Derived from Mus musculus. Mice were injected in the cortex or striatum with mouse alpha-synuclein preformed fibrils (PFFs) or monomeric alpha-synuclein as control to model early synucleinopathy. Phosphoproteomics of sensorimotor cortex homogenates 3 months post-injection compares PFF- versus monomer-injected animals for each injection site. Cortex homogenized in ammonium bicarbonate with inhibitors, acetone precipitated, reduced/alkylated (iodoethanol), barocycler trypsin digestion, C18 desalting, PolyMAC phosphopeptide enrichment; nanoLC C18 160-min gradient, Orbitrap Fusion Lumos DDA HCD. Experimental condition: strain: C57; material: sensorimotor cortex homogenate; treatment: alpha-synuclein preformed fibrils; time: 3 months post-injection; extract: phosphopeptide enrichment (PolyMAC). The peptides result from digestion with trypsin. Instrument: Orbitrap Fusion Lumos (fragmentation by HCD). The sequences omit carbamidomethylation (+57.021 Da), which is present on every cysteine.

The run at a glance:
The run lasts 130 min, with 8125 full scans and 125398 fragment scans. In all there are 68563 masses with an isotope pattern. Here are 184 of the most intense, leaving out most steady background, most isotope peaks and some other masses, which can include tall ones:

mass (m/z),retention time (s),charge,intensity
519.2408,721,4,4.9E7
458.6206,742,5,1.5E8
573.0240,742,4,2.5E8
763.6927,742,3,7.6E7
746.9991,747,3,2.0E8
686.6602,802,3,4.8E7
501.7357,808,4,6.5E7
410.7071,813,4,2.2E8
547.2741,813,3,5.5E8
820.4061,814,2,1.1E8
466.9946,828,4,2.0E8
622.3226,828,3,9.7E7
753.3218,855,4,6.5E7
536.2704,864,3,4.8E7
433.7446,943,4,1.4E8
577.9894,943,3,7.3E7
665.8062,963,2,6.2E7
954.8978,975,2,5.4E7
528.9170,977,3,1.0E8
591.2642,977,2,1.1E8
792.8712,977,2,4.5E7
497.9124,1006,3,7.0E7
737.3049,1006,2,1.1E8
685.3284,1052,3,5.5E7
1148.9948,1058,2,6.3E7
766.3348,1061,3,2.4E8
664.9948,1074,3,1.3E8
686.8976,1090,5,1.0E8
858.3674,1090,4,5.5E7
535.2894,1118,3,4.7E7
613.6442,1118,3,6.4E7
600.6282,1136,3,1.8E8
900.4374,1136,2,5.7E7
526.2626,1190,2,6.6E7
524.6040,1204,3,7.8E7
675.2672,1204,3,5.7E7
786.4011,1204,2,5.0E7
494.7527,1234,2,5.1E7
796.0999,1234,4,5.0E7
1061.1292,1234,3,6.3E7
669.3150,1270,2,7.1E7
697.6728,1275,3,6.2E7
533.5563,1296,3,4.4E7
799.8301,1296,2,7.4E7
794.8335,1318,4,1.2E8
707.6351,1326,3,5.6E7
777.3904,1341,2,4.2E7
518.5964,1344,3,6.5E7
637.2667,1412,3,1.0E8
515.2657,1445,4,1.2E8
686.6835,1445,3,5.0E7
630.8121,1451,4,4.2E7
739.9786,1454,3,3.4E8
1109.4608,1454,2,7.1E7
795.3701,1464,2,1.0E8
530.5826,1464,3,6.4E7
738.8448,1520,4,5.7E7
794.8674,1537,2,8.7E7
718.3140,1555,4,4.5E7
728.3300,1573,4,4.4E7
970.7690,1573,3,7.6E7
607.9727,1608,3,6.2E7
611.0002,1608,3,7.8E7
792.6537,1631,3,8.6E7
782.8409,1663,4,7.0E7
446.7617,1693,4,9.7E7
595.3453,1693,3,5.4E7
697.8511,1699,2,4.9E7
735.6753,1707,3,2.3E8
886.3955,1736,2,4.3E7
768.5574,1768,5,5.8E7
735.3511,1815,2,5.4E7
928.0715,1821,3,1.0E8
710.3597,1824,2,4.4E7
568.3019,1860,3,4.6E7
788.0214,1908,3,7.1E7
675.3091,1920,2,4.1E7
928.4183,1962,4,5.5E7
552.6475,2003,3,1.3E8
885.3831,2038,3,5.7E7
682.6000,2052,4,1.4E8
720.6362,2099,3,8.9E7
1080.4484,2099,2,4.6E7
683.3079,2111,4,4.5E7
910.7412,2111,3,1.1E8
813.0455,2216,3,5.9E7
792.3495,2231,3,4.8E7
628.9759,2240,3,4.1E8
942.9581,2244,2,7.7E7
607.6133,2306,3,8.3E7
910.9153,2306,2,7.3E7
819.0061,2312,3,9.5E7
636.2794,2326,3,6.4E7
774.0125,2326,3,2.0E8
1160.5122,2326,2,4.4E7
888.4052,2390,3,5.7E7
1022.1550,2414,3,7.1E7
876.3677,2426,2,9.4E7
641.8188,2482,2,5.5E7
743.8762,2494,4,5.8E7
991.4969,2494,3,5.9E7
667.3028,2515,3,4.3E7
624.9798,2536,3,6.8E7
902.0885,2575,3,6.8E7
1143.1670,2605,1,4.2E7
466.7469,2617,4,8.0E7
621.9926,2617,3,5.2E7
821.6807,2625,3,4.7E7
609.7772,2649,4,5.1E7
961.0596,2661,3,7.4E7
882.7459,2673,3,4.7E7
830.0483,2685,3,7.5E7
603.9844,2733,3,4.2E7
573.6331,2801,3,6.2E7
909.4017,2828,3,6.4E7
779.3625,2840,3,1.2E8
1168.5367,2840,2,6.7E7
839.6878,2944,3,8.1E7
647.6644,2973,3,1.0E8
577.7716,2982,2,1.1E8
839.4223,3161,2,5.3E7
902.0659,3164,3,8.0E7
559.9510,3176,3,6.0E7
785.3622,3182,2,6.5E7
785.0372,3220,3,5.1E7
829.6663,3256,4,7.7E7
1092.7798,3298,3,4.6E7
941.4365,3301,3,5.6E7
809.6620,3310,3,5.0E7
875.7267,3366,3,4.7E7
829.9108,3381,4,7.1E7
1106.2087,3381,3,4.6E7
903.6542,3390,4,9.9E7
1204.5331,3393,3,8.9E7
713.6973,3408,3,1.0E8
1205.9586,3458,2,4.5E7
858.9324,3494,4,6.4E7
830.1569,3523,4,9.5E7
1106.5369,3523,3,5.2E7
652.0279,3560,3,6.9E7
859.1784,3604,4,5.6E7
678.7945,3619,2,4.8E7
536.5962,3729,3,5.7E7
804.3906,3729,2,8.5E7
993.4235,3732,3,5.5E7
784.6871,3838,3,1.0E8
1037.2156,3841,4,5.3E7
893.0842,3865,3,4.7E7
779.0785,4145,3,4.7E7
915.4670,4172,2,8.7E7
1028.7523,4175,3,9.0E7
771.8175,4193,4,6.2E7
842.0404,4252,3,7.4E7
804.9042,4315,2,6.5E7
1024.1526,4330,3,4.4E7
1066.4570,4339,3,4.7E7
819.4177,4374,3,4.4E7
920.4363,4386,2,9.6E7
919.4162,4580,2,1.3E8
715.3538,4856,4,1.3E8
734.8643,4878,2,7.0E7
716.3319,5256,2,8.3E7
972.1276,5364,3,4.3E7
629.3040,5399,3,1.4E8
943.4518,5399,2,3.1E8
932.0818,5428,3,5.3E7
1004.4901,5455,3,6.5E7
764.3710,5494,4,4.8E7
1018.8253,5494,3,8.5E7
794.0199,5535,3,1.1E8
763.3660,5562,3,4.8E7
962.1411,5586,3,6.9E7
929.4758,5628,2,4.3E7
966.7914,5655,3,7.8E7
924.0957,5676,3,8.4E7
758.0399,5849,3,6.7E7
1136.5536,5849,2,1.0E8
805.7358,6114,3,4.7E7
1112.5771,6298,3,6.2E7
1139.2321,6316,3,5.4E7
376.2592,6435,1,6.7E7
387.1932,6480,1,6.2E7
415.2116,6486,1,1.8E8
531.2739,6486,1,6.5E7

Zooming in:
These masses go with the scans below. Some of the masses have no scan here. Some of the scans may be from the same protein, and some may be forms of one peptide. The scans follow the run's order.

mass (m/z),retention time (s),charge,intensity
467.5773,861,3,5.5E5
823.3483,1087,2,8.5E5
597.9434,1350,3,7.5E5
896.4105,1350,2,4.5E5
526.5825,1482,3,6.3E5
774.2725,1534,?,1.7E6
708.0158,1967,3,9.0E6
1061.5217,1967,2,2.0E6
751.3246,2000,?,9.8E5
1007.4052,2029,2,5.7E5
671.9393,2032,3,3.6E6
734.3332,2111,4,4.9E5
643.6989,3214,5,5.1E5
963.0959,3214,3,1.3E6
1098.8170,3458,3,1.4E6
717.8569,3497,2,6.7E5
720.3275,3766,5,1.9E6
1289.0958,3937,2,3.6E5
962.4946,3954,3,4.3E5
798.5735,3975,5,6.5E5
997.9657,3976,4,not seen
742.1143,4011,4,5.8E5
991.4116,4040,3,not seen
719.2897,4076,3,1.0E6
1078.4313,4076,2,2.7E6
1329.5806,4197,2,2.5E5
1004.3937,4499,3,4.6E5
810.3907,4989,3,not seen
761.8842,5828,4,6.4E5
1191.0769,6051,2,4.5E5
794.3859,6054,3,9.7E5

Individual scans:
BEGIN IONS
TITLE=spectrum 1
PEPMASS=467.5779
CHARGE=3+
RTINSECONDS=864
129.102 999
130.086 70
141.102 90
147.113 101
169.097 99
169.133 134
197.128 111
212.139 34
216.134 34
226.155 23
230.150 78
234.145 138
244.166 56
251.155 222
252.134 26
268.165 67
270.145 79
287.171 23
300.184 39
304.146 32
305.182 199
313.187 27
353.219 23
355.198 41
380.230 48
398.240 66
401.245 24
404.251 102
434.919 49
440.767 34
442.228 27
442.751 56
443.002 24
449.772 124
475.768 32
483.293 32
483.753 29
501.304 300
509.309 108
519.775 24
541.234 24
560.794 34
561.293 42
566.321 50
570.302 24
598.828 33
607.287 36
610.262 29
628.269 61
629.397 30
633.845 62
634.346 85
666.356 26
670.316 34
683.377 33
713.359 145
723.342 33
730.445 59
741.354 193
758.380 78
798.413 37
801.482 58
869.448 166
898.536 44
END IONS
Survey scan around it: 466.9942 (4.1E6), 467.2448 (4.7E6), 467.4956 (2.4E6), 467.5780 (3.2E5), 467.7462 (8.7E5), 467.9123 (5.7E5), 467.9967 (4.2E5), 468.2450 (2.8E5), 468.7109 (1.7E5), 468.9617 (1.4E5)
Peptide matches: unknown

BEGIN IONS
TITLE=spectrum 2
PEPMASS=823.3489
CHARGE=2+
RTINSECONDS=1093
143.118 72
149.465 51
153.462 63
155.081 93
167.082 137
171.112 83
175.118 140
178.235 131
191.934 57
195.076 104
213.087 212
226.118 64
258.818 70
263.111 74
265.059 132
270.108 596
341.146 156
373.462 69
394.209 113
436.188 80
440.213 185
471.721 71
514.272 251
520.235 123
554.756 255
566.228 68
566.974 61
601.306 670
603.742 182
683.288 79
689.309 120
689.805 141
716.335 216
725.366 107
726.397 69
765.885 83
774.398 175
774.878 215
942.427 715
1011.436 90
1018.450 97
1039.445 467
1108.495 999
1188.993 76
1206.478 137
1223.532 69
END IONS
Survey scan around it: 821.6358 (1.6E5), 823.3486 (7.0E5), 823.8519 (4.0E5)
Peptide matches:
1. VAGPDPS[+79.9663]PEDSPNQR 99%
Labelled peaks:
a2 143.118
GP internal 155.081
b2 171.112
y1 175.118
PD internal 213.087
AGP internal 226.118
PS[+79.9663] internal 265.059
GPD internal 270.108
AGPD internal 341.146
b5 440.213
y8²⁺ 471.721
y4 514.272
y10-H3PO4²⁺ 554.756
y5 601.306
y10²⁺ 603.742
y13-H3PO4²⁺ 689.309
y13-H3PO4²⁺+i 689.805
y6 716.335
y8 942.427
y10-H3PO4 1108.495
y10 1206.478
y11-H3PO4 1223.532

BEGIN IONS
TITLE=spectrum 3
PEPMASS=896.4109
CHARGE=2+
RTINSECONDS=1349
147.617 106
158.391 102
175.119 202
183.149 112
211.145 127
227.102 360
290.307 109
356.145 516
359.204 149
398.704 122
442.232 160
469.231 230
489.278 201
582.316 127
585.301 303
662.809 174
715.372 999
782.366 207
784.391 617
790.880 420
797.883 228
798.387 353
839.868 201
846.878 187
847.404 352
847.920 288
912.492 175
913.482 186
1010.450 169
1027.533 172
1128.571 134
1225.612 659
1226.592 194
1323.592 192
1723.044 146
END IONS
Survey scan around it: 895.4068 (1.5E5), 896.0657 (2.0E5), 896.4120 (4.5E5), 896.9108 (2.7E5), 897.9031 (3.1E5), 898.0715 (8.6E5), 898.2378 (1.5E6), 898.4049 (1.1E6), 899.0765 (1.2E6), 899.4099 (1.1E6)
Peptide matches:
1. IPEEPTDKS[+79.9663]PETVNR 99%
Labelled peaks:
y1 175.119
a2 183.149
b2 211.145
PE internal 227.102
PEE internal 356.145
PTDK internal 442.232
b4 469.231
y4 489.278
y6 715.372
y7-H3PO4 784.391
y14-H3PO4²⁺ 790.880
y14²⁺ 839.868
y8-H3PO4 912.492
y10-H3PO4 1128.571
y11-H3PO4 1225.612
y11 1323.592

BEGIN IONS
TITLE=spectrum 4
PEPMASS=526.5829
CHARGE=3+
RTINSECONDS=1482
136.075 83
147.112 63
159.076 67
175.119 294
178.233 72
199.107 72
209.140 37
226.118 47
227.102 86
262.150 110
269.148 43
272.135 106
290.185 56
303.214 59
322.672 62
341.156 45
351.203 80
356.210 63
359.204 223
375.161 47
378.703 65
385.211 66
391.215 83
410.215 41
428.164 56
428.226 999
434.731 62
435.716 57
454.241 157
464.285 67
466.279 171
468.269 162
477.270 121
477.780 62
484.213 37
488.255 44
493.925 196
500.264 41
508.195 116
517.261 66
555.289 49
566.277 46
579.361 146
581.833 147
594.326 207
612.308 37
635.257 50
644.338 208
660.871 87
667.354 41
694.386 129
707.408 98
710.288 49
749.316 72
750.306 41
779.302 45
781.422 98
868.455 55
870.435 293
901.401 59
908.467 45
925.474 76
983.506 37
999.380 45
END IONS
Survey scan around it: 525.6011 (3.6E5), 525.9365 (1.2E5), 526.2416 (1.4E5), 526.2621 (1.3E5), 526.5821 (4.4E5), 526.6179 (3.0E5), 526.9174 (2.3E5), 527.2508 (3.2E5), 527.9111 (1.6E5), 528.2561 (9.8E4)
Peptide matches:
1. RDS[+79.9663]LTGSSDLYKR 99%
Labelled peaks:
immonium Y 136.075
y1 175.119
b2 272.135
y4²⁺ 290.185
y2 303.214
b3-H3PO4 341.156
y6²⁺ 391.215
y7²⁺ 434.731
b4-H3PO4 454.241
y3 466.279
p-H3PO4³⁺ 493.925
b5-H3PO4 555.289
y4 579.361
b6-H3PO4 612.308
b5-H2O 635.257
y5 694.386
b6 710.288
b7-H2O 779.302
y6 781.422
y7 868.455
b9-H3PO4 901.401
y8 925.474
b9 999.380

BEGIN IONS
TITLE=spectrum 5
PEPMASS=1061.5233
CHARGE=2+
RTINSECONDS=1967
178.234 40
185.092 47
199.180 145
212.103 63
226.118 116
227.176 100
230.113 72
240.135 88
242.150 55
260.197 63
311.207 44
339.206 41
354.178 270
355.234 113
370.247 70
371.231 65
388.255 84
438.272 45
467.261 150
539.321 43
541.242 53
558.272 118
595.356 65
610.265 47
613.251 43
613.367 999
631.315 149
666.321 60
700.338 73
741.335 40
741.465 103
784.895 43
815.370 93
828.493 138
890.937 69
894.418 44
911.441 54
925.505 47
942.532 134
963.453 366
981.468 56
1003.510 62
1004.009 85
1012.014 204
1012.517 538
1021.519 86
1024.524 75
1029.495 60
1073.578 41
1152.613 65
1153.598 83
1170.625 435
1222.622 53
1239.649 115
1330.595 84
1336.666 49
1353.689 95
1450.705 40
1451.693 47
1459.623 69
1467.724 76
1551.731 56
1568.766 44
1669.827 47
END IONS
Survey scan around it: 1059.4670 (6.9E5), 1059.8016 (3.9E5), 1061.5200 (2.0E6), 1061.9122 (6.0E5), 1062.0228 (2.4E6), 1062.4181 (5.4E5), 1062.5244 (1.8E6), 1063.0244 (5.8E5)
Peptide matches:
1. LLQTTNNS[+79.9663]PMNSKPQQIK 99%
Labelled peaks:
a2 199.180
QT-H2O internal 212.103
PQ internal 226.118
b2 227.176
QT internal 230.113
LQ internal 242.150
y2 260.197
PQQ internal 354.178
b3 355.234
y3-H2O 370.247
y3-NH3 371.231
y3 388.255
b4-H2O 438.272
PQQI internal 467.261
b5-H2O 539.321
PMNSK internal 558.272
y5 613.367
y6 741.465
y14-H3PO4²⁺ 784.895
y7 828.493
y8-NH3 925.505
y8 942.532
y9 1073.578
y10-H2O 1152.613
y10-NH3 1153.598
y10 1170.625
y11-H3PO4 1239.649
y12-H3PO4 1353.689
y13-H3PO4 1467.724
y14-H3PO4 1568.766
y15-H3PO4 1669.827

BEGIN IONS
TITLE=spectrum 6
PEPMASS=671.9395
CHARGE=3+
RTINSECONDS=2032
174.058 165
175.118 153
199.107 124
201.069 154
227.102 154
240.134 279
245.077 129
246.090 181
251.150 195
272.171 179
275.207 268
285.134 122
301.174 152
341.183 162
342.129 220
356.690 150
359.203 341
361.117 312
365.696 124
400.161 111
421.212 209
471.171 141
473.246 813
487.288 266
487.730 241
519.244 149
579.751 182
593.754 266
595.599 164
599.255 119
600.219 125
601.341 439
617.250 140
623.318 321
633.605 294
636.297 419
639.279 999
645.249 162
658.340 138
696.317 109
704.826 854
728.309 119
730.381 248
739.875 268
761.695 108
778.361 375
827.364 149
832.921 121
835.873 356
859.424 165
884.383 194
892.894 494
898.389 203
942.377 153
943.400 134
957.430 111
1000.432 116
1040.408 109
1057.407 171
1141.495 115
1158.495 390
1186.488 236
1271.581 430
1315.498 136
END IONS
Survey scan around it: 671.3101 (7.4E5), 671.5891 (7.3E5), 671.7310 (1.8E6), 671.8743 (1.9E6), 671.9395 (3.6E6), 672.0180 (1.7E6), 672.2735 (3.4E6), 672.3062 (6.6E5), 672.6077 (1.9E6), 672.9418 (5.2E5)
Peptide matches:
1. MNDFHIS[+79.9663]DDEEKNSPR 99%
Labelled peaks:
y1 175.118
DE internal 245.077
b2 246.090
HI internal 251.150
y2 272.171
FH internal 285.134
y5²⁺ 301.174
y6-H2O²⁺ 356.690
y3 359.203
b3 361.117
y6²⁺ 365.696
DFH internal 400.161
y7-H2O²⁺ 421.212
y4 473.246
y8²⁺ 487.730
y10-H3PO4²⁺ 579.751
y5 601.341
a5 617.250
y11-H3PO4²⁺ 636.297
p-H3PO4³⁺ 639.279
b5 645.249
y12-H3PO4²⁺ 704.826
y6 730.381
y13-H3PO4²⁺ 778.361
y14-H3PO4²⁺ 835.873
y7 859.424
y15-H3PO4²⁺ 892.894
b8-H3PO4 942.377
y8-NH3 957.430
b9-H3PO4 1057.407
y10-H3PO4 1158.495
y11-H3PO4 1271.581
b11-H3PO4 1315.498

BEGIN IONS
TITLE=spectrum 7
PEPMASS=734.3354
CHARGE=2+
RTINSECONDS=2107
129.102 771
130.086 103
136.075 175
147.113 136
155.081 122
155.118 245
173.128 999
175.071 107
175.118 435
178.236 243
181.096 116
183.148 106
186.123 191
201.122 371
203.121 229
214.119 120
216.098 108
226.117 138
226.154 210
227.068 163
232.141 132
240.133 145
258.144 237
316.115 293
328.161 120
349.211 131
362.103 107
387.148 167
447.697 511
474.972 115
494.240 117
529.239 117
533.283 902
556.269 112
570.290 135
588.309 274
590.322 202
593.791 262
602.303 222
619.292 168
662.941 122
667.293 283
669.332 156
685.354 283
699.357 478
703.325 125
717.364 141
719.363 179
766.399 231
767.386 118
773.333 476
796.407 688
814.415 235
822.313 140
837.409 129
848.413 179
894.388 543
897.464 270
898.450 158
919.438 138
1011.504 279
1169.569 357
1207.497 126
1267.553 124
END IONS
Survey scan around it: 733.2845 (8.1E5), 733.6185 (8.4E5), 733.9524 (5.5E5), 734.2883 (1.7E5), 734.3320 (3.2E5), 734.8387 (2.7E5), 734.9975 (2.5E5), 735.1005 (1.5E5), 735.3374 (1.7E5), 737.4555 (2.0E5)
Peptide matches:
1. TVGTNTPPS[+79.9663]PGFGR 99%
Labelled peaks:
PG internal 155.081
a2 173.128
y1 175.118
b2 201.122
TN internal 216.098
y2 232.141
b3-H2O 240.133
b3 258.144
y8²⁺ 447.697
y5 533.283
b6-H2O 556.269
y6-H3PO4 602.303
p-H3PO4²⁺ 685.354
y7-H3PO4 699.357
y8-H3PO4 796.407
b9-H3PO4 837.409
y8 894.388
y9-H3PO4 897.464
y10-H3PO4 1011.504
y12-H3PO4 1169.569
y12 1267.553

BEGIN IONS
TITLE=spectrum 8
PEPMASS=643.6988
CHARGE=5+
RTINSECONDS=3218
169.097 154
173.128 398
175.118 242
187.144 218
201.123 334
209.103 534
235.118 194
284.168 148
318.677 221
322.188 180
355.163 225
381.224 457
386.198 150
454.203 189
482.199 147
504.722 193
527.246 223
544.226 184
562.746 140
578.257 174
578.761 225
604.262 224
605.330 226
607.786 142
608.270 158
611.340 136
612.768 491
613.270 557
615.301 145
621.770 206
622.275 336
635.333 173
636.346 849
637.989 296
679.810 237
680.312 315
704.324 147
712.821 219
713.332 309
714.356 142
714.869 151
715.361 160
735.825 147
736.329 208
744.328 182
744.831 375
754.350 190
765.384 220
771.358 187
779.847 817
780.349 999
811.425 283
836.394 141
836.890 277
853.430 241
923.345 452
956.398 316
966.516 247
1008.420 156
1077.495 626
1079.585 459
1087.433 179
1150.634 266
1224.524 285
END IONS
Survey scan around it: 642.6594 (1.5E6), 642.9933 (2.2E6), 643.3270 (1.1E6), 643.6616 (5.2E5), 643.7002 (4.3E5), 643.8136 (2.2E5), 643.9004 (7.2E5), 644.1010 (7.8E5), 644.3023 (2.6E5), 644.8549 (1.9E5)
Peptide matches:
1. TPSELHNDNFSLSTIAEGSHPNDDPSAPHK 90%
Labelled peaks:
y2 284.168
y6²⁺ 318.677
y3 381.224
b9²⁺ 504.722
b10²⁺ 578.257
b10²⁺+i 578.761
y11²⁺ 607.786
b11-H2O²⁺ 612.768
b11-H2O²⁺+i 613.270
b11²⁺ 621.770
y6 636.346
y13²⁺ 679.810
y13²⁺+i 680.312
b13-H2O²⁺ 712.821
b20³⁺ 713.332
y14²⁺ 744.328
y15²⁺ 779.847
y15²⁺+i 780.349
y16²⁺ 836.394
y16²⁺+i 836.890
y10 1077.495
b11-H2O 1224.524

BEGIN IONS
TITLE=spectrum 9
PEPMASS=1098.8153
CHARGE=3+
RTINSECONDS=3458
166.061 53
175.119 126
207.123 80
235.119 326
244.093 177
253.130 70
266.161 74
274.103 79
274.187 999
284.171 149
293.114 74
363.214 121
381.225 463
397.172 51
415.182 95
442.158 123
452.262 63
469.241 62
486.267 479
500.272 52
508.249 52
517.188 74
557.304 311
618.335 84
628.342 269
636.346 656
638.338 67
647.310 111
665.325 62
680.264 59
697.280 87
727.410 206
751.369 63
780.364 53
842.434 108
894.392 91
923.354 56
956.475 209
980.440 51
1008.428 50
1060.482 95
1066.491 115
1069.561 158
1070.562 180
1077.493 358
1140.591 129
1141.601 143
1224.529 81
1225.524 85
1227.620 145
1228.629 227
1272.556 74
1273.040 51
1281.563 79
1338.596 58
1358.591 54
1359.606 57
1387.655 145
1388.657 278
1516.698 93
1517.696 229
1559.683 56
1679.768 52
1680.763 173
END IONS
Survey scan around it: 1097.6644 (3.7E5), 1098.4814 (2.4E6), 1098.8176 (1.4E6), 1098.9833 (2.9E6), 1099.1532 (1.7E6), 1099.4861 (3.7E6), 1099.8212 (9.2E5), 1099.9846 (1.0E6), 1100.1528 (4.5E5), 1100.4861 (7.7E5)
Peptide matches:
1. TPSELHNDNFS[+79.9663]LSTIAEGSHPNDDPSAPHK 30%
2. TPSELHNDNFSLS[+79.9663]TIAEGSHPNDDPSAPHK 25%
3. TPSELHNDNFSLST[+79.9663]IAEGSHPNDDPSAPHK 20%
4. TPSELHNDNFSLSTIAEGS[+79.9663]HPNDDPSAPHK 10%
Labelled peaks, taking the likeliest candidate:
y2-H2O 266.161
EGS internal 274.103
y2 284.171
y3-H2O 363.214
y3 381.225
b4-H2O 397.172
b4 415.182
PNDD internal 442.158
y4 452.262
y6-H2O 618.335
y6 636.346
b6-H2O 647.310
b6 665.325
y7 751.369
b8 894.392
y9 980.440
b9 1008.428
y10 1077.493
b11-H3PO4 1224.529
b11-H3PO4+i 1225.524
Another precursor seems to contribute: DQSGEYECSALNDVAAPDVR [z=2] - y1 175.119, b2 244.093, y2 274.187, y4 486.267, b5 517.188, y5 557.304, y6 628.342, y7 727.410, y8 842.434, y9 956.475, y10 1069.561, y13 1387.655, y14 1516.698, y15 1679.768

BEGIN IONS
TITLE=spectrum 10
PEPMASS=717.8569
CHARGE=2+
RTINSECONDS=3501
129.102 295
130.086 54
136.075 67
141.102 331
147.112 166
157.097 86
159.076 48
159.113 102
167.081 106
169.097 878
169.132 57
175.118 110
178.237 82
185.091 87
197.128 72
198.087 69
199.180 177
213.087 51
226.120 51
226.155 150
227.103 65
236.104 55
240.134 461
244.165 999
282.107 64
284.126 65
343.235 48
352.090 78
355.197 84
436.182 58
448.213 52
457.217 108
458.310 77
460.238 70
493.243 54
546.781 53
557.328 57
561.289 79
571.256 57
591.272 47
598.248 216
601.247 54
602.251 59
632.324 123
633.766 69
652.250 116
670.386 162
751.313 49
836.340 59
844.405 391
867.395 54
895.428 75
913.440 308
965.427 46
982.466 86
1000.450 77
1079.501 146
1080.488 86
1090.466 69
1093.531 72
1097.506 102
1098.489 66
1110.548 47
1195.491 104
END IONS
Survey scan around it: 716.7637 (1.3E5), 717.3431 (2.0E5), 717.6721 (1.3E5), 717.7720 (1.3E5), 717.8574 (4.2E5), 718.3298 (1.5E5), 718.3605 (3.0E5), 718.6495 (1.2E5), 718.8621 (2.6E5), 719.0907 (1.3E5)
Peptide matches:
1. LLQS[+79.9663]PCVDVVPK 99%
Labelled peaks:
y1-H2O 129.102
y1-NH3 130.086
y1 147.112
a2 199.180
y2-H2O 226.155
y2 244.165
y3 343.235
y5 557.328
PCVDV internal 571.256
b5-NH3 602.251
b8-H3PO4 895.428
y9 1080.488
y10-H3PO4 1110.548

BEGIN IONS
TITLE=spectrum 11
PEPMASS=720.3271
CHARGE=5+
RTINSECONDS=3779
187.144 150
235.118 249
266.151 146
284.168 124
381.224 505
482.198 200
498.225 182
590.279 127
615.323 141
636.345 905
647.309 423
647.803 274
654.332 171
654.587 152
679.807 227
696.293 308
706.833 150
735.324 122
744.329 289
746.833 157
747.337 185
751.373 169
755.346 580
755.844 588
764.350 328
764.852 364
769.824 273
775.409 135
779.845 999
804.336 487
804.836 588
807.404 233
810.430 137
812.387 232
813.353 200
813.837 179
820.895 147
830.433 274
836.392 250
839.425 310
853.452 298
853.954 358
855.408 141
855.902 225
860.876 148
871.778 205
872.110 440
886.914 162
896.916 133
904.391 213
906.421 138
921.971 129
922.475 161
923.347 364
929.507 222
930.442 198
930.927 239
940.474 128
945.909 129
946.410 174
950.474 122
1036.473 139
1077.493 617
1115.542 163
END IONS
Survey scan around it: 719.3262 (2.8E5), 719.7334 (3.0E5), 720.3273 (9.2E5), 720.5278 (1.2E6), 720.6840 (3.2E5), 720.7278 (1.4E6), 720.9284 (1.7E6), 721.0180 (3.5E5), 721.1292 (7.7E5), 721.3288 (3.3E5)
Against scan 8, this peptide measures about 383.14 Da heavier. Recurring here: scan 8's y2, y3, y6, y10, y13²⁺, y14²⁺, y15²⁺ and y16²⁺. Shifted by that mass, divided by the ion's charge: scan 8's b9²⁺ to 696.293 (b11²⁺ here), b10²⁺ to 769.824 (b12²⁺ here).
Peptide matches:
1. FRT[+79.9663]PSELHNDNFSLSTIAEGSHPNDDPSAPHK 65%
2. FRTPS[+79.9663]ELHNDNFSLSTIAEGSHPNDDPSAPHK 30%
Labelled peaks, taking the likeliest candidate:
HP internal 235.118
y2 284.168
y3 381.224
b10-H3PO4²⁺ 590.279
y6 636.345
b11-H3PO4²⁺ 647.309
y13²⁺ 679.807
b11²⁺ 696.293
y14-H2O²⁺ 735.324
y14²⁺ 744.329
b19³⁺ 747.337
y7 751.373
b13-H3PO4²⁺ 764.350
b13-H3PO4²⁺+i 764.852
b12²⁺ 769.824
y15²⁺ 779.845
b13-H2O²⁺ 804.336
b13-NH3²⁺ 804.836
b14-H3PO4²⁺ 820.895
y16²⁺ 836.392
b14-H2O²⁺ 860.876
y17²⁺ 886.914
b15-H2O²⁺ 904.391
b8-H3PO4 950.474
y10 1077.493

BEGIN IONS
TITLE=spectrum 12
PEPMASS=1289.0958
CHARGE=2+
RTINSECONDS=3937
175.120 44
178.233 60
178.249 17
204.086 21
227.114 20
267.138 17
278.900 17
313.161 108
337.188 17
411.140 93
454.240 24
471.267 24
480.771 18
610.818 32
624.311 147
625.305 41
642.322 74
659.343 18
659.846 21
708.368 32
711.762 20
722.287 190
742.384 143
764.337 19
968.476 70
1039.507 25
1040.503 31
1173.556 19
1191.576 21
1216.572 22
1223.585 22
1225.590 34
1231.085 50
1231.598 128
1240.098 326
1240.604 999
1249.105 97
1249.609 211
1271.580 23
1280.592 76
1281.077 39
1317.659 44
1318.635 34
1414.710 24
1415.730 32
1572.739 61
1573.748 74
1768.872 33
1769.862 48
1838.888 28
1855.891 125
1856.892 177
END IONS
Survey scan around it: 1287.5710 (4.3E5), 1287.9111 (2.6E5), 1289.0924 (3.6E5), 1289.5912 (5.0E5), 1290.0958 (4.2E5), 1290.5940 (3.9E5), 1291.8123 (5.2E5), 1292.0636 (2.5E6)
Peptide matches:
1. SRS[+79.9663]PVDSPVPASMFAPEPSSPGAAR 80%
2. S[+79.9663]RSPVDSPVPASMFAPEPSSPGAAR 5%
Labelled peaks, taking the likeliest candidate:
y1 175.120
b2-NH3 227.114
b3-H3PO4 313.161
b3 411.140
y5-NH3 454.240
y5 471.267
b6-H3PO4 624.311
b6 722.287
y8 742.384
y10 968.476
y11 1039.507
y11+i 1040.503
p-H3PO4²⁺ 1240.098
p-NH3²⁺ 1280.592
y16 1572.739
y16+i 1573.748
y18 1768.872
y18+i 1769.862
y19-NH3 1838.888
y19 1855.891
y19+i 1856.892

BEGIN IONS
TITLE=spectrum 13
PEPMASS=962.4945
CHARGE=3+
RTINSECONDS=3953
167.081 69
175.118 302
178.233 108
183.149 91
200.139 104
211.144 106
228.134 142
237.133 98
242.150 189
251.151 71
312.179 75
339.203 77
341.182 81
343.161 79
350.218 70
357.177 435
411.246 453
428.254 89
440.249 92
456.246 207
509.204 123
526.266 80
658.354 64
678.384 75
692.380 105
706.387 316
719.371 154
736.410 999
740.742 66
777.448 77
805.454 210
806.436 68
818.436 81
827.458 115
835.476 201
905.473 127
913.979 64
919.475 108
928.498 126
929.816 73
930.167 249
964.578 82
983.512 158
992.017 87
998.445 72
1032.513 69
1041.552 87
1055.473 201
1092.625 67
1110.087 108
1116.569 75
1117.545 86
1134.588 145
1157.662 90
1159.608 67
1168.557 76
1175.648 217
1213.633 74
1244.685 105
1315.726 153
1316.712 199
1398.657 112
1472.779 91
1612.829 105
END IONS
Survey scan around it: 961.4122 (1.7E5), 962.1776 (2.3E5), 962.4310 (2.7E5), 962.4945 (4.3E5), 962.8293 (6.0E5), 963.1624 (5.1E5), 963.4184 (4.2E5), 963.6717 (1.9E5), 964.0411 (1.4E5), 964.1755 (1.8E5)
Peptide matches:
1. LQDVIHVQGGSPLQAS[+79.9663]PDKVPLDVHR 99%
Labelled peaks:
y1 175.118
PL-CO internal 183.149
VQ-CO internal 200.139
PL internal 211.144
VQ internal 228.134
HV internal 237.133
b2 242.150
IH internal 251.151
y2 312.179
PLQ internal 339.203
PDK internal 341.182
QDV internal 343.161
VIH internal 350.218
b3 357.177
y3 411.246
PDKV internal 440.249
b4 456.246
y4 526.266
y12-H3PO4²⁺ 658.354
b6 706.387
y6 736.410
b7 805.454
y15-H3PO4²⁺ 827.458
y7 835.476
y19-H3PO4²⁺ 992.017
y20-H3PO4²⁺ 1041.552
y21-H3PO4²⁺ 1110.087
b11-H2O 1116.569
b11 1134.588
y10 1175.648
b12-H2O 1213.633
y11-H3PO4 1244.685
y12-H3PO4 1315.726
b14 1472.779
b16-H3PO4 1612.829

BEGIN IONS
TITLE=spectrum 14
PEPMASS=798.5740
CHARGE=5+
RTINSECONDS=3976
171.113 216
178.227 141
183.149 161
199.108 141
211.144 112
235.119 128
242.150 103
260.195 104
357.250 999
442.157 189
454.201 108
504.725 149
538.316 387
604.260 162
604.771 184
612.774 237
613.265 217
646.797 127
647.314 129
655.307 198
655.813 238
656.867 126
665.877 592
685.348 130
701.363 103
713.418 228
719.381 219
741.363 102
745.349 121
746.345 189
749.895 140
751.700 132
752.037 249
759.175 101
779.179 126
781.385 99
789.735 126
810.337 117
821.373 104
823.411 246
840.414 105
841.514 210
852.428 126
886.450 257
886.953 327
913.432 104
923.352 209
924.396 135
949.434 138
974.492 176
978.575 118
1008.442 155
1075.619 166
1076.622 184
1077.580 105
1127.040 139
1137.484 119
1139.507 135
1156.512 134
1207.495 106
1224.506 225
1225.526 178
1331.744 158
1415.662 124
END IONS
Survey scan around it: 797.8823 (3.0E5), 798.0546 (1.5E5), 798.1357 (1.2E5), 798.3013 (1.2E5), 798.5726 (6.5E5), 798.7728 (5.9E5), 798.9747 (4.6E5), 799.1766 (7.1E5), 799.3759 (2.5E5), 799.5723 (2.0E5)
Peptide matches:
1. TPSELHNDNFS[+79.9663]LSTIAEGSHPNDDPSAPHKIQDPLK 35%
2. TPSELHNDNFSLS[+79.9663]TIAEGSHPNDDPSAPHKIQDPLK 20%
3. TPSELHNDNFSLST[+79.9663]IAEGSHPNDDPSAPHKIQDPLK 10%
4. TPS[+79.9663]ELHNDNFSLSTIAEGSHPNDDPSAPHKIQDPLK 10%
5. something unlisted 25%
Labelled peaks, taking the likeliest candidate:
a2 171.113
PL-CO internal 183.149
b2 199.108
PL internal 211.144
HP internal 235.119
IQ internal 242.150
y2 260.195
y3 357.250
PNDD internal 442.157
b9²⁺ 504.725
y9²⁺ 538.316
b11-H3PO4²⁺ 612.774
b6-H2O 647.314
y12-H2O²⁺ 656.867
y12²⁺ 665.877
y6 713.418
PHKIQD internal 719.381
y21³⁺ 751.700
y21³⁺+i 752.037
b22³⁺ 810.337
y7 841.514
y16²⁺ 886.450
y16²⁺+i 886.953
y8 978.575
b9 1008.442
y9 1075.619
y9+i 1076.622
y21²⁺ 1127.040
b10-H2O 1137.484
b11-H3PO4 1224.506

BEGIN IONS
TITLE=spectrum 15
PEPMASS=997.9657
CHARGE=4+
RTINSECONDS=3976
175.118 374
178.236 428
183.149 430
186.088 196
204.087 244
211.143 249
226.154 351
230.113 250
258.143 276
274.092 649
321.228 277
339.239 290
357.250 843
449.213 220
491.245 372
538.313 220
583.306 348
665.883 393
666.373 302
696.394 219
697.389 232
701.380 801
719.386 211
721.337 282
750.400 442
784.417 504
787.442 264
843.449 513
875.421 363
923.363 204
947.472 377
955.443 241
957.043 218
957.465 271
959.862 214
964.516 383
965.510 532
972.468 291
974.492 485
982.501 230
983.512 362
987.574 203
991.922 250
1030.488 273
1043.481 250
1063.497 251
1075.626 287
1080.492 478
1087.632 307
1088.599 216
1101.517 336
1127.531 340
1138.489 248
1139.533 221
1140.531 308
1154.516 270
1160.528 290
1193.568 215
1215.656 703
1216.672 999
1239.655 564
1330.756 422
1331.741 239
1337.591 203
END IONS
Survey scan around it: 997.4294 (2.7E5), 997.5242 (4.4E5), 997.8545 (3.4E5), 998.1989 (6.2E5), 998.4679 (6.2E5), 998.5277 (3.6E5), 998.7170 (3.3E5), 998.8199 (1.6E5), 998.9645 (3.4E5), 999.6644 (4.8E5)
Peptide matches:
1. T[+79.9663]PSELHNDNFSLSTIAEGSHPNDDPSAPHKIQDPLK 45%
2. TPS[+79.9663]ELHNDNFSLSTIAEGSHPNDDPSAPHKIQDPLK 5%
3. something unlisted 50%
Labelled peaks, taking the likeliest candidate:
y3-H2O 339.239
y3 357.250
y9²⁺ 538.313
y5-NH3 583.306
y12²⁺ 665.883
y6-NH3 696.394
y9 1075.626
y11-NH3 1216.672
y12 1330.756
b12-H3PO4 1337.591

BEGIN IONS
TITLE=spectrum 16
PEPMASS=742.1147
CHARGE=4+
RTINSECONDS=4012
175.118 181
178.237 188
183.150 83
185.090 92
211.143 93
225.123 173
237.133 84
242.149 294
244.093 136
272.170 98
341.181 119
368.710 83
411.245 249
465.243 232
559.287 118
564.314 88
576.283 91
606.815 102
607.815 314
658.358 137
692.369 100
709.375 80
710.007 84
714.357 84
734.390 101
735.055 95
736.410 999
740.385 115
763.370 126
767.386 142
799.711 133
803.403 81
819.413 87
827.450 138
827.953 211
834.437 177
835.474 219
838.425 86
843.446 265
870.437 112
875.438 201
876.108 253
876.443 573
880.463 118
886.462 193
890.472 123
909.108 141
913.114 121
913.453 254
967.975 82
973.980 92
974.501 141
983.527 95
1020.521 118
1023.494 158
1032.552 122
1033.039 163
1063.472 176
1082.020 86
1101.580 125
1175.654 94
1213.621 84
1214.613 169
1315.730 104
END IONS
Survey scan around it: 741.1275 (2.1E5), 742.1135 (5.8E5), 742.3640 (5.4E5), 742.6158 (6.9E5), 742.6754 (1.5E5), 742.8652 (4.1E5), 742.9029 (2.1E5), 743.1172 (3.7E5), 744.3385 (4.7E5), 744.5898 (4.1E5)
Against scan 13, the neutral mass is about 79.97 Da heavier. Shared peaks include that scan's b2, y1, y3, y6, y7 and y10.
Peptide matches:
1. LQDVIHVQGGS[+79.9663]PLQAS[+79.9663]PDKVPLDVHR 90%
Labelled peaks:
y1 175.118
b2-NH3 225.123
b2 242.149
PDK internal 341.181
y6²⁺ 368.710
y3 411.245
DVIH internal 465.243
y12-H3PO4²⁺ 658.358
y6 736.410
y21³⁺ 799.711
y14-NH3²⁺ 819.413
y15-H3PO4²⁺ 827.450
y15-H3PO4²⁺+i 827.953
y7 835.474
y15²⁺ 876.443
y18-H3PO4²⁺ 967.975
y10 1175.654
b12-H3PO4 1213.621

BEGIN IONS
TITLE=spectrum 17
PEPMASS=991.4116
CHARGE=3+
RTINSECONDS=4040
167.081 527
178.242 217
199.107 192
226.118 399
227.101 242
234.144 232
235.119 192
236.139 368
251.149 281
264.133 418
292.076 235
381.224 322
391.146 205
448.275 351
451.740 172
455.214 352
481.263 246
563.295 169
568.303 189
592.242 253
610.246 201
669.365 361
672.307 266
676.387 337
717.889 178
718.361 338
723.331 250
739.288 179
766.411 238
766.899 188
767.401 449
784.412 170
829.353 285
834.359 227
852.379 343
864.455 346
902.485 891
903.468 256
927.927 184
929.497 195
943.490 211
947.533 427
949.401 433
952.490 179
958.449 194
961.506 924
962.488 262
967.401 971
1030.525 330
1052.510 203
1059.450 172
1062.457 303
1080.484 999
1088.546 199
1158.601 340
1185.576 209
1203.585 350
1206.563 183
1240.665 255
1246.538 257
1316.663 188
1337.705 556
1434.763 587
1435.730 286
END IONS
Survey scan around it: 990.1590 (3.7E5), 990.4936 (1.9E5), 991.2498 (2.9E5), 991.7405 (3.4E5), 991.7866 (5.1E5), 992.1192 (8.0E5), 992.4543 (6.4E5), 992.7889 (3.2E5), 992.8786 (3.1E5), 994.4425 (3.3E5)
Peptide matches:
1. LHGGFDSDCS[+79.9663]EDGEALNGEPELDLTSK 65%
2. LHGGFDS[+79.9663]DCSEDGEALNGEPELDLTSK 20%
Labelled peaks, taking the likeliest candidate:
y2 234.144
b2 251.149
y4 448.275
y8²⁺ 451.740
y5 563.295
y6 676.387
b8 829.353
y8 902.485
y10 1088.546
y11-NH3 1185.576

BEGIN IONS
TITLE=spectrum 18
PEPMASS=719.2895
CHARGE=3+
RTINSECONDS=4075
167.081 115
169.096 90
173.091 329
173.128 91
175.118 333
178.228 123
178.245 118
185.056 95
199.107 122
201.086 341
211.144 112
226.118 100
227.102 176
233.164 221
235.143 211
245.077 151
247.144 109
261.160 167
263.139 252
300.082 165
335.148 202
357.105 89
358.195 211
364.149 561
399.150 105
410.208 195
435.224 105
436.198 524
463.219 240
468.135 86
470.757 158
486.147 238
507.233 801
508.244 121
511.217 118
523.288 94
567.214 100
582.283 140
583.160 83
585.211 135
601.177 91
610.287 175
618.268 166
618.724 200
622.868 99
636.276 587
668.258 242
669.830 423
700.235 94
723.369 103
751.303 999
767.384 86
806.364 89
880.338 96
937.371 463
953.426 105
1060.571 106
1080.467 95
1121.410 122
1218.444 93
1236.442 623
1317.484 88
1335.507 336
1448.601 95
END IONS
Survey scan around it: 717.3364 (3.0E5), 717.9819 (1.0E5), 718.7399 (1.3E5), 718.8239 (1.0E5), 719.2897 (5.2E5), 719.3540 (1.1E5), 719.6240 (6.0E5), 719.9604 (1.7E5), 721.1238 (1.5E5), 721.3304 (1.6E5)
Peptide matches:
1. AEYVFIVDS[+79.9663]DGEDEATCR 99%
Labelled peaks:
a2 173.091
y1 175.118
b2 201.086
FI-CO internal 233.164
YV-CO internal 235.143
ED internal 245.077
VF internal 247.144
FI internal 261.160
YV internal 263.139
y2 335.148
b3 364.149
YVF internal 410.208
a4 435.224
y3 436.198
b4 463.219
y4 507.233
YVFI internal 523.288
b5 610.287
y5-H2O 618.268
y11-H3PO4²⁺ 618.724
y5 636.276
y12-H3PO4²⁺ 668.258
b6 723.369
y6 751.303
y7 880.338
y8 937.371
y10-H3PO4 1121.410
y11-H3PO4 1236.442
y12-H3PO4 1335.507
y13-H3PO4 1448.601

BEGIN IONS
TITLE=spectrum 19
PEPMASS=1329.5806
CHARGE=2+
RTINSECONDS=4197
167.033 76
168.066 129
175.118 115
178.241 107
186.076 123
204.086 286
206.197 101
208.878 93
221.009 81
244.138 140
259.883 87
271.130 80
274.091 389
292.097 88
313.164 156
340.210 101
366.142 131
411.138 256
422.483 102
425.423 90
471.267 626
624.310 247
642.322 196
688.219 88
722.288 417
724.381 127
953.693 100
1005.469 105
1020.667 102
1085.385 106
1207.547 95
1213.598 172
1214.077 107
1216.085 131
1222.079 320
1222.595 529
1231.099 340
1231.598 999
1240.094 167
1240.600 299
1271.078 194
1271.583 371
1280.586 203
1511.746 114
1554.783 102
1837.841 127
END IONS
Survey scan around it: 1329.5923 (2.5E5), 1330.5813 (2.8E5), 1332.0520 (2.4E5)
Peptide matches:
1. SRS[+79.9663]PVDSPVPASMFAPEPSS[+79.9663]PGAAR with an M+1 precursor 70%
2. S[+79.9663]RSPVDSPVPASMFAPEPSS[+79.9663]PGAAR with an M+1 precursor 10%
3. SRS[+79.9663]PVDSPVPASMFAPEPS[+79.9663]SPGAAR with an M+1 precursor 5%
4. something unlisted 15%
Labelled peaks, taking the likeliest candidate:
y1 175.118
b2 244.138
b3-H3PO4 313.164
b3 411.138
y5 471.267
b6-H3PO4 624.310
b6 722.288
y8-H3PO4 724.381
b15-H3PO4 1511.746

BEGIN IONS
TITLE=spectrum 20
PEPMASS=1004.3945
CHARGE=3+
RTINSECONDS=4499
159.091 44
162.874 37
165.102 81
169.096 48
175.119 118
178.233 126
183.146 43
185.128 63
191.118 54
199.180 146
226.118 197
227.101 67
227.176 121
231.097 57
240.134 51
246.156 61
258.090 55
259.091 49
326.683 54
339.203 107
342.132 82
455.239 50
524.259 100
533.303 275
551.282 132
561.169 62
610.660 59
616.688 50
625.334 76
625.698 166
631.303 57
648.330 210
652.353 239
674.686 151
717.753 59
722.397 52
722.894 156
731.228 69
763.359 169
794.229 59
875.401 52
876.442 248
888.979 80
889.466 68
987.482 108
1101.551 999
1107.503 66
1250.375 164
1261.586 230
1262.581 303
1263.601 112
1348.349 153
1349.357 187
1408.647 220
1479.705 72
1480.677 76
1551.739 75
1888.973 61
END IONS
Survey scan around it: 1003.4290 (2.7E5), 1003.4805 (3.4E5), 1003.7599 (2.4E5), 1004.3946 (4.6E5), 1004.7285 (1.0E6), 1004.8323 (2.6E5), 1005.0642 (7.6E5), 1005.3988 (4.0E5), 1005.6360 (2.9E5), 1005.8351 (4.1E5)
Peptide matches:
1. ATDS[+79.9663]HSDS[+79.9663]EEELAAFCPQLDDSTVAR 35%
2. ATDSHS[+79.9663]DS[+79.9663]EEELAAFCPQLDDSTVAR 25%
3. AT[+79.9663]DSHSDS[+79.9663]EEELAAFCPQLDDSTVAR 20%
4. ATDS[+79.9663]HS[+79.9663]DSEEELAAFCPQLDDSTVAR 10%
5. something unlisted 10%
Labelled peaks, taking the likeliest candidate:
y1 175.119
LA internal 185.128
PQ internal 226.118
EE-CO internal 231.097
y2 246.156
CP internal 258.090
EE internal 259.091
PQL internal 339.203
y5 533.303
y10²⁺ 551.282
b10-H3PO4²⁺ 561.169
b11-H3PO4²⁺ 625.698
y11²⁺ 631.303
y6 648.330
b11²⁺ 674.686
b13-H3PO4²⁺ 717.753
b12²⁺ 731.228
y7 763.359
b7 794.229
y8 876.442
y9-NH3 987.482
y10 1101.551
b11-H3PO4 1250.375
y11 1261.586
y11+i 1262.581
b11 1348.349
b11+i 1349.357
y12 1408.647
y13 1479.705

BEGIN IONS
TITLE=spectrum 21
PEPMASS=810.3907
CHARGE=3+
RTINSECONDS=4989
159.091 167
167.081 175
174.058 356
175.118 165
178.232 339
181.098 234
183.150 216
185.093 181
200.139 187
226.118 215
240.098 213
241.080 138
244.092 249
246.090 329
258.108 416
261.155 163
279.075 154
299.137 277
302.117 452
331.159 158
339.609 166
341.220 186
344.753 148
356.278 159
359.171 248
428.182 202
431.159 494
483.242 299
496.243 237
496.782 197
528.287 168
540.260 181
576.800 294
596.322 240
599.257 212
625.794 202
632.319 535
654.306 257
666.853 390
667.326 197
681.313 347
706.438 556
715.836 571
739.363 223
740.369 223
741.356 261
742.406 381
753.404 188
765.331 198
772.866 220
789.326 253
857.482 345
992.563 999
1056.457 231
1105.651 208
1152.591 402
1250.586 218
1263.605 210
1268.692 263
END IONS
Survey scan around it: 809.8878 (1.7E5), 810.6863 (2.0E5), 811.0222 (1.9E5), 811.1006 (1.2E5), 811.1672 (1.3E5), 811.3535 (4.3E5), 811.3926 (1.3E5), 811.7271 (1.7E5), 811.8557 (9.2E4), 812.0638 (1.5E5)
Peptide matches:
1. S[+79.9663]ASAEAANEIHYIPSVLIGGHGR 65%
2. SAS[+79.9663]AEAANEIHYIPSVLIGGHGR 25%
Labelled peaks, taking the likeliest candidate:
y1 175.118
b4-H3PO4 299.137
b5-H3PO4 428.182
y5 483.242
y10²⁺ 496.782
y6 596.322
y10 992.563
y11 1105.651
y12 1268.692

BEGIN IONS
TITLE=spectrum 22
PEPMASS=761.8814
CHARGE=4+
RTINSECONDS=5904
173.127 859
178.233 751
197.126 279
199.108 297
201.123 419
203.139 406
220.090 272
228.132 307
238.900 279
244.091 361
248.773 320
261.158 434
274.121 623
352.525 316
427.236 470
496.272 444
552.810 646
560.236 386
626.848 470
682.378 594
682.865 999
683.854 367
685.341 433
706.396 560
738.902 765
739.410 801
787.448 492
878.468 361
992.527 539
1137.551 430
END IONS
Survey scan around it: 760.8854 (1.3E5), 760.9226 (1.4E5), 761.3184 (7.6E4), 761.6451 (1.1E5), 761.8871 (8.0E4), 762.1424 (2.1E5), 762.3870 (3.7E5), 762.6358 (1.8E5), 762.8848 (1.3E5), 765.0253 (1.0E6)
Peptide matches:
1. ICKPLHELIMQLLEET[+79.9663]PEEKQTTIA 70%
2. ICKPLHELIMQLLEETPEEKQT[+79.9663]TIA 10%
3. ICKPLHELIMQLLEETPEEKQTT[+79.9663]IA 10%
Labelled peaks, taking the likeliest candidate:
y2 203.139
b2 274.121
b8²⁺ 496.272
b9²⁺ 552.810
b11²⁺ 682.378
b12²⁺ 738.902
b7 878.468

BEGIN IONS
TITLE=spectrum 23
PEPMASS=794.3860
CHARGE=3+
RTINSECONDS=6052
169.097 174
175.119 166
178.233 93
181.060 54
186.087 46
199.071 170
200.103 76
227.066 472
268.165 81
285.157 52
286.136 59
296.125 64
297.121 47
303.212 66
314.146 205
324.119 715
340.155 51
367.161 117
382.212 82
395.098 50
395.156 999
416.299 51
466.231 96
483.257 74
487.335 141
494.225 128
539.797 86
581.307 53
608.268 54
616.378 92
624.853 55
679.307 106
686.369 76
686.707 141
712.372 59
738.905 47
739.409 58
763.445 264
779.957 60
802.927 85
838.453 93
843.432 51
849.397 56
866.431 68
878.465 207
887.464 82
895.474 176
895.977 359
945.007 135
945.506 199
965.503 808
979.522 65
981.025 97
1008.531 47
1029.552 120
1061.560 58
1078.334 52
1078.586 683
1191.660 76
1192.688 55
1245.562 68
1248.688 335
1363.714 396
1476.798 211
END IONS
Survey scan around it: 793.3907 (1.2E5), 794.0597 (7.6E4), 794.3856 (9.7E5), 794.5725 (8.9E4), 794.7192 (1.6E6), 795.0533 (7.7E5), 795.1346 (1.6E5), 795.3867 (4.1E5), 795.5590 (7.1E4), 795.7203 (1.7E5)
Peptide matches:
1. [+42.0106]-S[+79.9663]DPAVNAQLDGIISDFEALKR 99%
Labelled peaks:
PA internal 169.097
y1 175.119
NA internal 186.087
AQ internal 200.103
b2-H3PO4 227.066
PAV internal 268.165
AVN internal 285.157
y2 303.212
NAQ internal 314.146
b3-H3PO4 324.119
b4-H3PO4 395.156
y3 416.299
y8²⁺ 483.257
y4 487.335
b5-H3PO4 494.225
y9²⁺ 539.797
PAVNAQ internal 581.307
b6-H3PO4 608.268
y5 616.378
y11²⁺ 624.853
b7-H3PO4 679.307
y19³⁺ 686.369
y19³⁺+i 686.707
y13²⁺ 738.905
y13²⁺+i 739.409
y6 763.445
y14²⁺ 802.927
y15²⁺ 838.453
y7 878.465
y16²⁺ 895.474
y16²⁺+i 895.977
y17²⁺ 945.007
y17²⁺+i 945.506
y8 965.503
y9-NH3 1061.560
y9 1078.586
y10 1191.660
y11 1248.688
y12 1363.714
y13 1476.798

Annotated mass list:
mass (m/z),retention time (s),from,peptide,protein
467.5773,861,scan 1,unassigned,-
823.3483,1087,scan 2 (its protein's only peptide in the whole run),VAGPDPS[+79.9663]PEDSPNQR,Sowahb (rests on one peptide)
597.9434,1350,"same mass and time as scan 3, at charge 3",IPEEPTDKS[+79.9663]PETVNR,Mlip
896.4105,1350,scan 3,IPEEPTDKS[+79.9663]PETVNR,Mlip
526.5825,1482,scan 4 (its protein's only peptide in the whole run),RDS[+79.9663]LTGSSDLYKR,Pum1 (rests on one peptide)
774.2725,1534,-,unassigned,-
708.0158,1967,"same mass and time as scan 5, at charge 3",LLQTTNNS[+79.9663]PMNSKPQQIK,Gtpbp1
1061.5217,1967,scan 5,LLQTTNNS[+79.9663]PMNSKPQQIK,Gtpbp1
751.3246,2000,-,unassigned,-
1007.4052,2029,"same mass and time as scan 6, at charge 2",MNDFHIS[+79.9663]DDEEKNSPR,Map9
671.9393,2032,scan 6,MNDFHIS[+79.9663]DDEEKNSPR,Map9
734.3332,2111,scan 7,TVGTNTPPS[+79.9663]PGFGR,Tns1
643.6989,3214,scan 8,TPSELHNDNFSLSTIAEGSHPNDDPSAPHK,Cspg5
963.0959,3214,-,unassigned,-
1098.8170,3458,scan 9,TPSELHNDNFS[+79.9663]LSTIAEGSHPNDDPSAPHK (site uncertain),Cspg5
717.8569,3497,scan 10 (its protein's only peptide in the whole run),LLQS[+79.9663]PCVDVVPK,Slc38a7 (rests on one peptide)
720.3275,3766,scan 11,FRT[+79.9663]PSELHNDNFSLSTIAEGSHPNDDPSAPHK (site uncertain),Cspg5
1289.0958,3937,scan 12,SRS[+79.9663]PVDSPVPASMFAPEPSSPGAAR (site uncertain),Gtpbp1
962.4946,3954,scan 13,LQDVIHVQGGSPLQAS[+79.9663]PDKVPLDVHR,Prkg2
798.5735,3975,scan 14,TPSELHNDNFS[+79.9663]LSTIAEGSHPNDDPSAPHKIQDPLK (only a guess),"Cspg5, if the peptide is right"
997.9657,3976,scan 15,T[+79.9663]PSELHNDNFSLSTIAEGSHPNDDPSAPHKIQDPLK (only a guess),"Cspg5, if the peptide is right"
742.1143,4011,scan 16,LQDVIHVQGGS[+79.9663]PLQAS[+79.9663]PDKVPLDVHR,Prkg2
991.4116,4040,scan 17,LHGGFDSDCS[+79.9663]EDGEALNGEPELDLTSK (site uncertain),Gtpbp1
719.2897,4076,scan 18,AEYVFIVDS[+79.9663]DGEDEATCR,Mlip
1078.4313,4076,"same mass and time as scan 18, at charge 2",AEYVFIVDS[+79.9663]DGEDEATCR,Mlip
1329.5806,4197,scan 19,SRS[+79.9663]PVDSPVPASMFAPEPSS[+79.9663]PGAAR with an M+1 precursor (site uncertain),Gtpbp1
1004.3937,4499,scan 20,ATDS[+79.9663]HSDS[+79.9663]EEELAAFCPQLDDSTVAR (site uncertain),Retreg3
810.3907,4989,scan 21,S[+79.9663]ASAEAANEIHYIPSVLIGGHGR (site uncertain),Astn1
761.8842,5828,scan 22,ICKPLHELIMQLLEET[+79.9663]PEEKQTTIA (site uncertain),Pafah1b2
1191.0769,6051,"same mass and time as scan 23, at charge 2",[+42.0106]-S[+79.9663]DPAVNAQLDGIISDFEALKR,Septin9
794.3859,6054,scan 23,[+42.0106]-S[+79.9663]DPAVNAQLDGIISDFEALKR,Septin9

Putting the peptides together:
- Scans 3 and 18: 2 peptides of Muscular LMNA-interacting protein (Mlip, Q5FW52). These scans cover residues 53-67 and 121-138 of its 967 residues.
- Scans 5, 12, 17 and 19: 3 peptides of GTP-binding protein 1 (Gtpbp1, O08582). These scans cover residues 6-30, 38-64 and 573-590 of its 668 residues.
- Scans 8, 9 and 11: 2 peptides of Isoform 2 of Chondroitin sulfate proteoglycan 5 (Cspg5, Q71M36-2). These scans cover residues 463-494 of its 539 residues. Scans 14 and 15 may belong here too.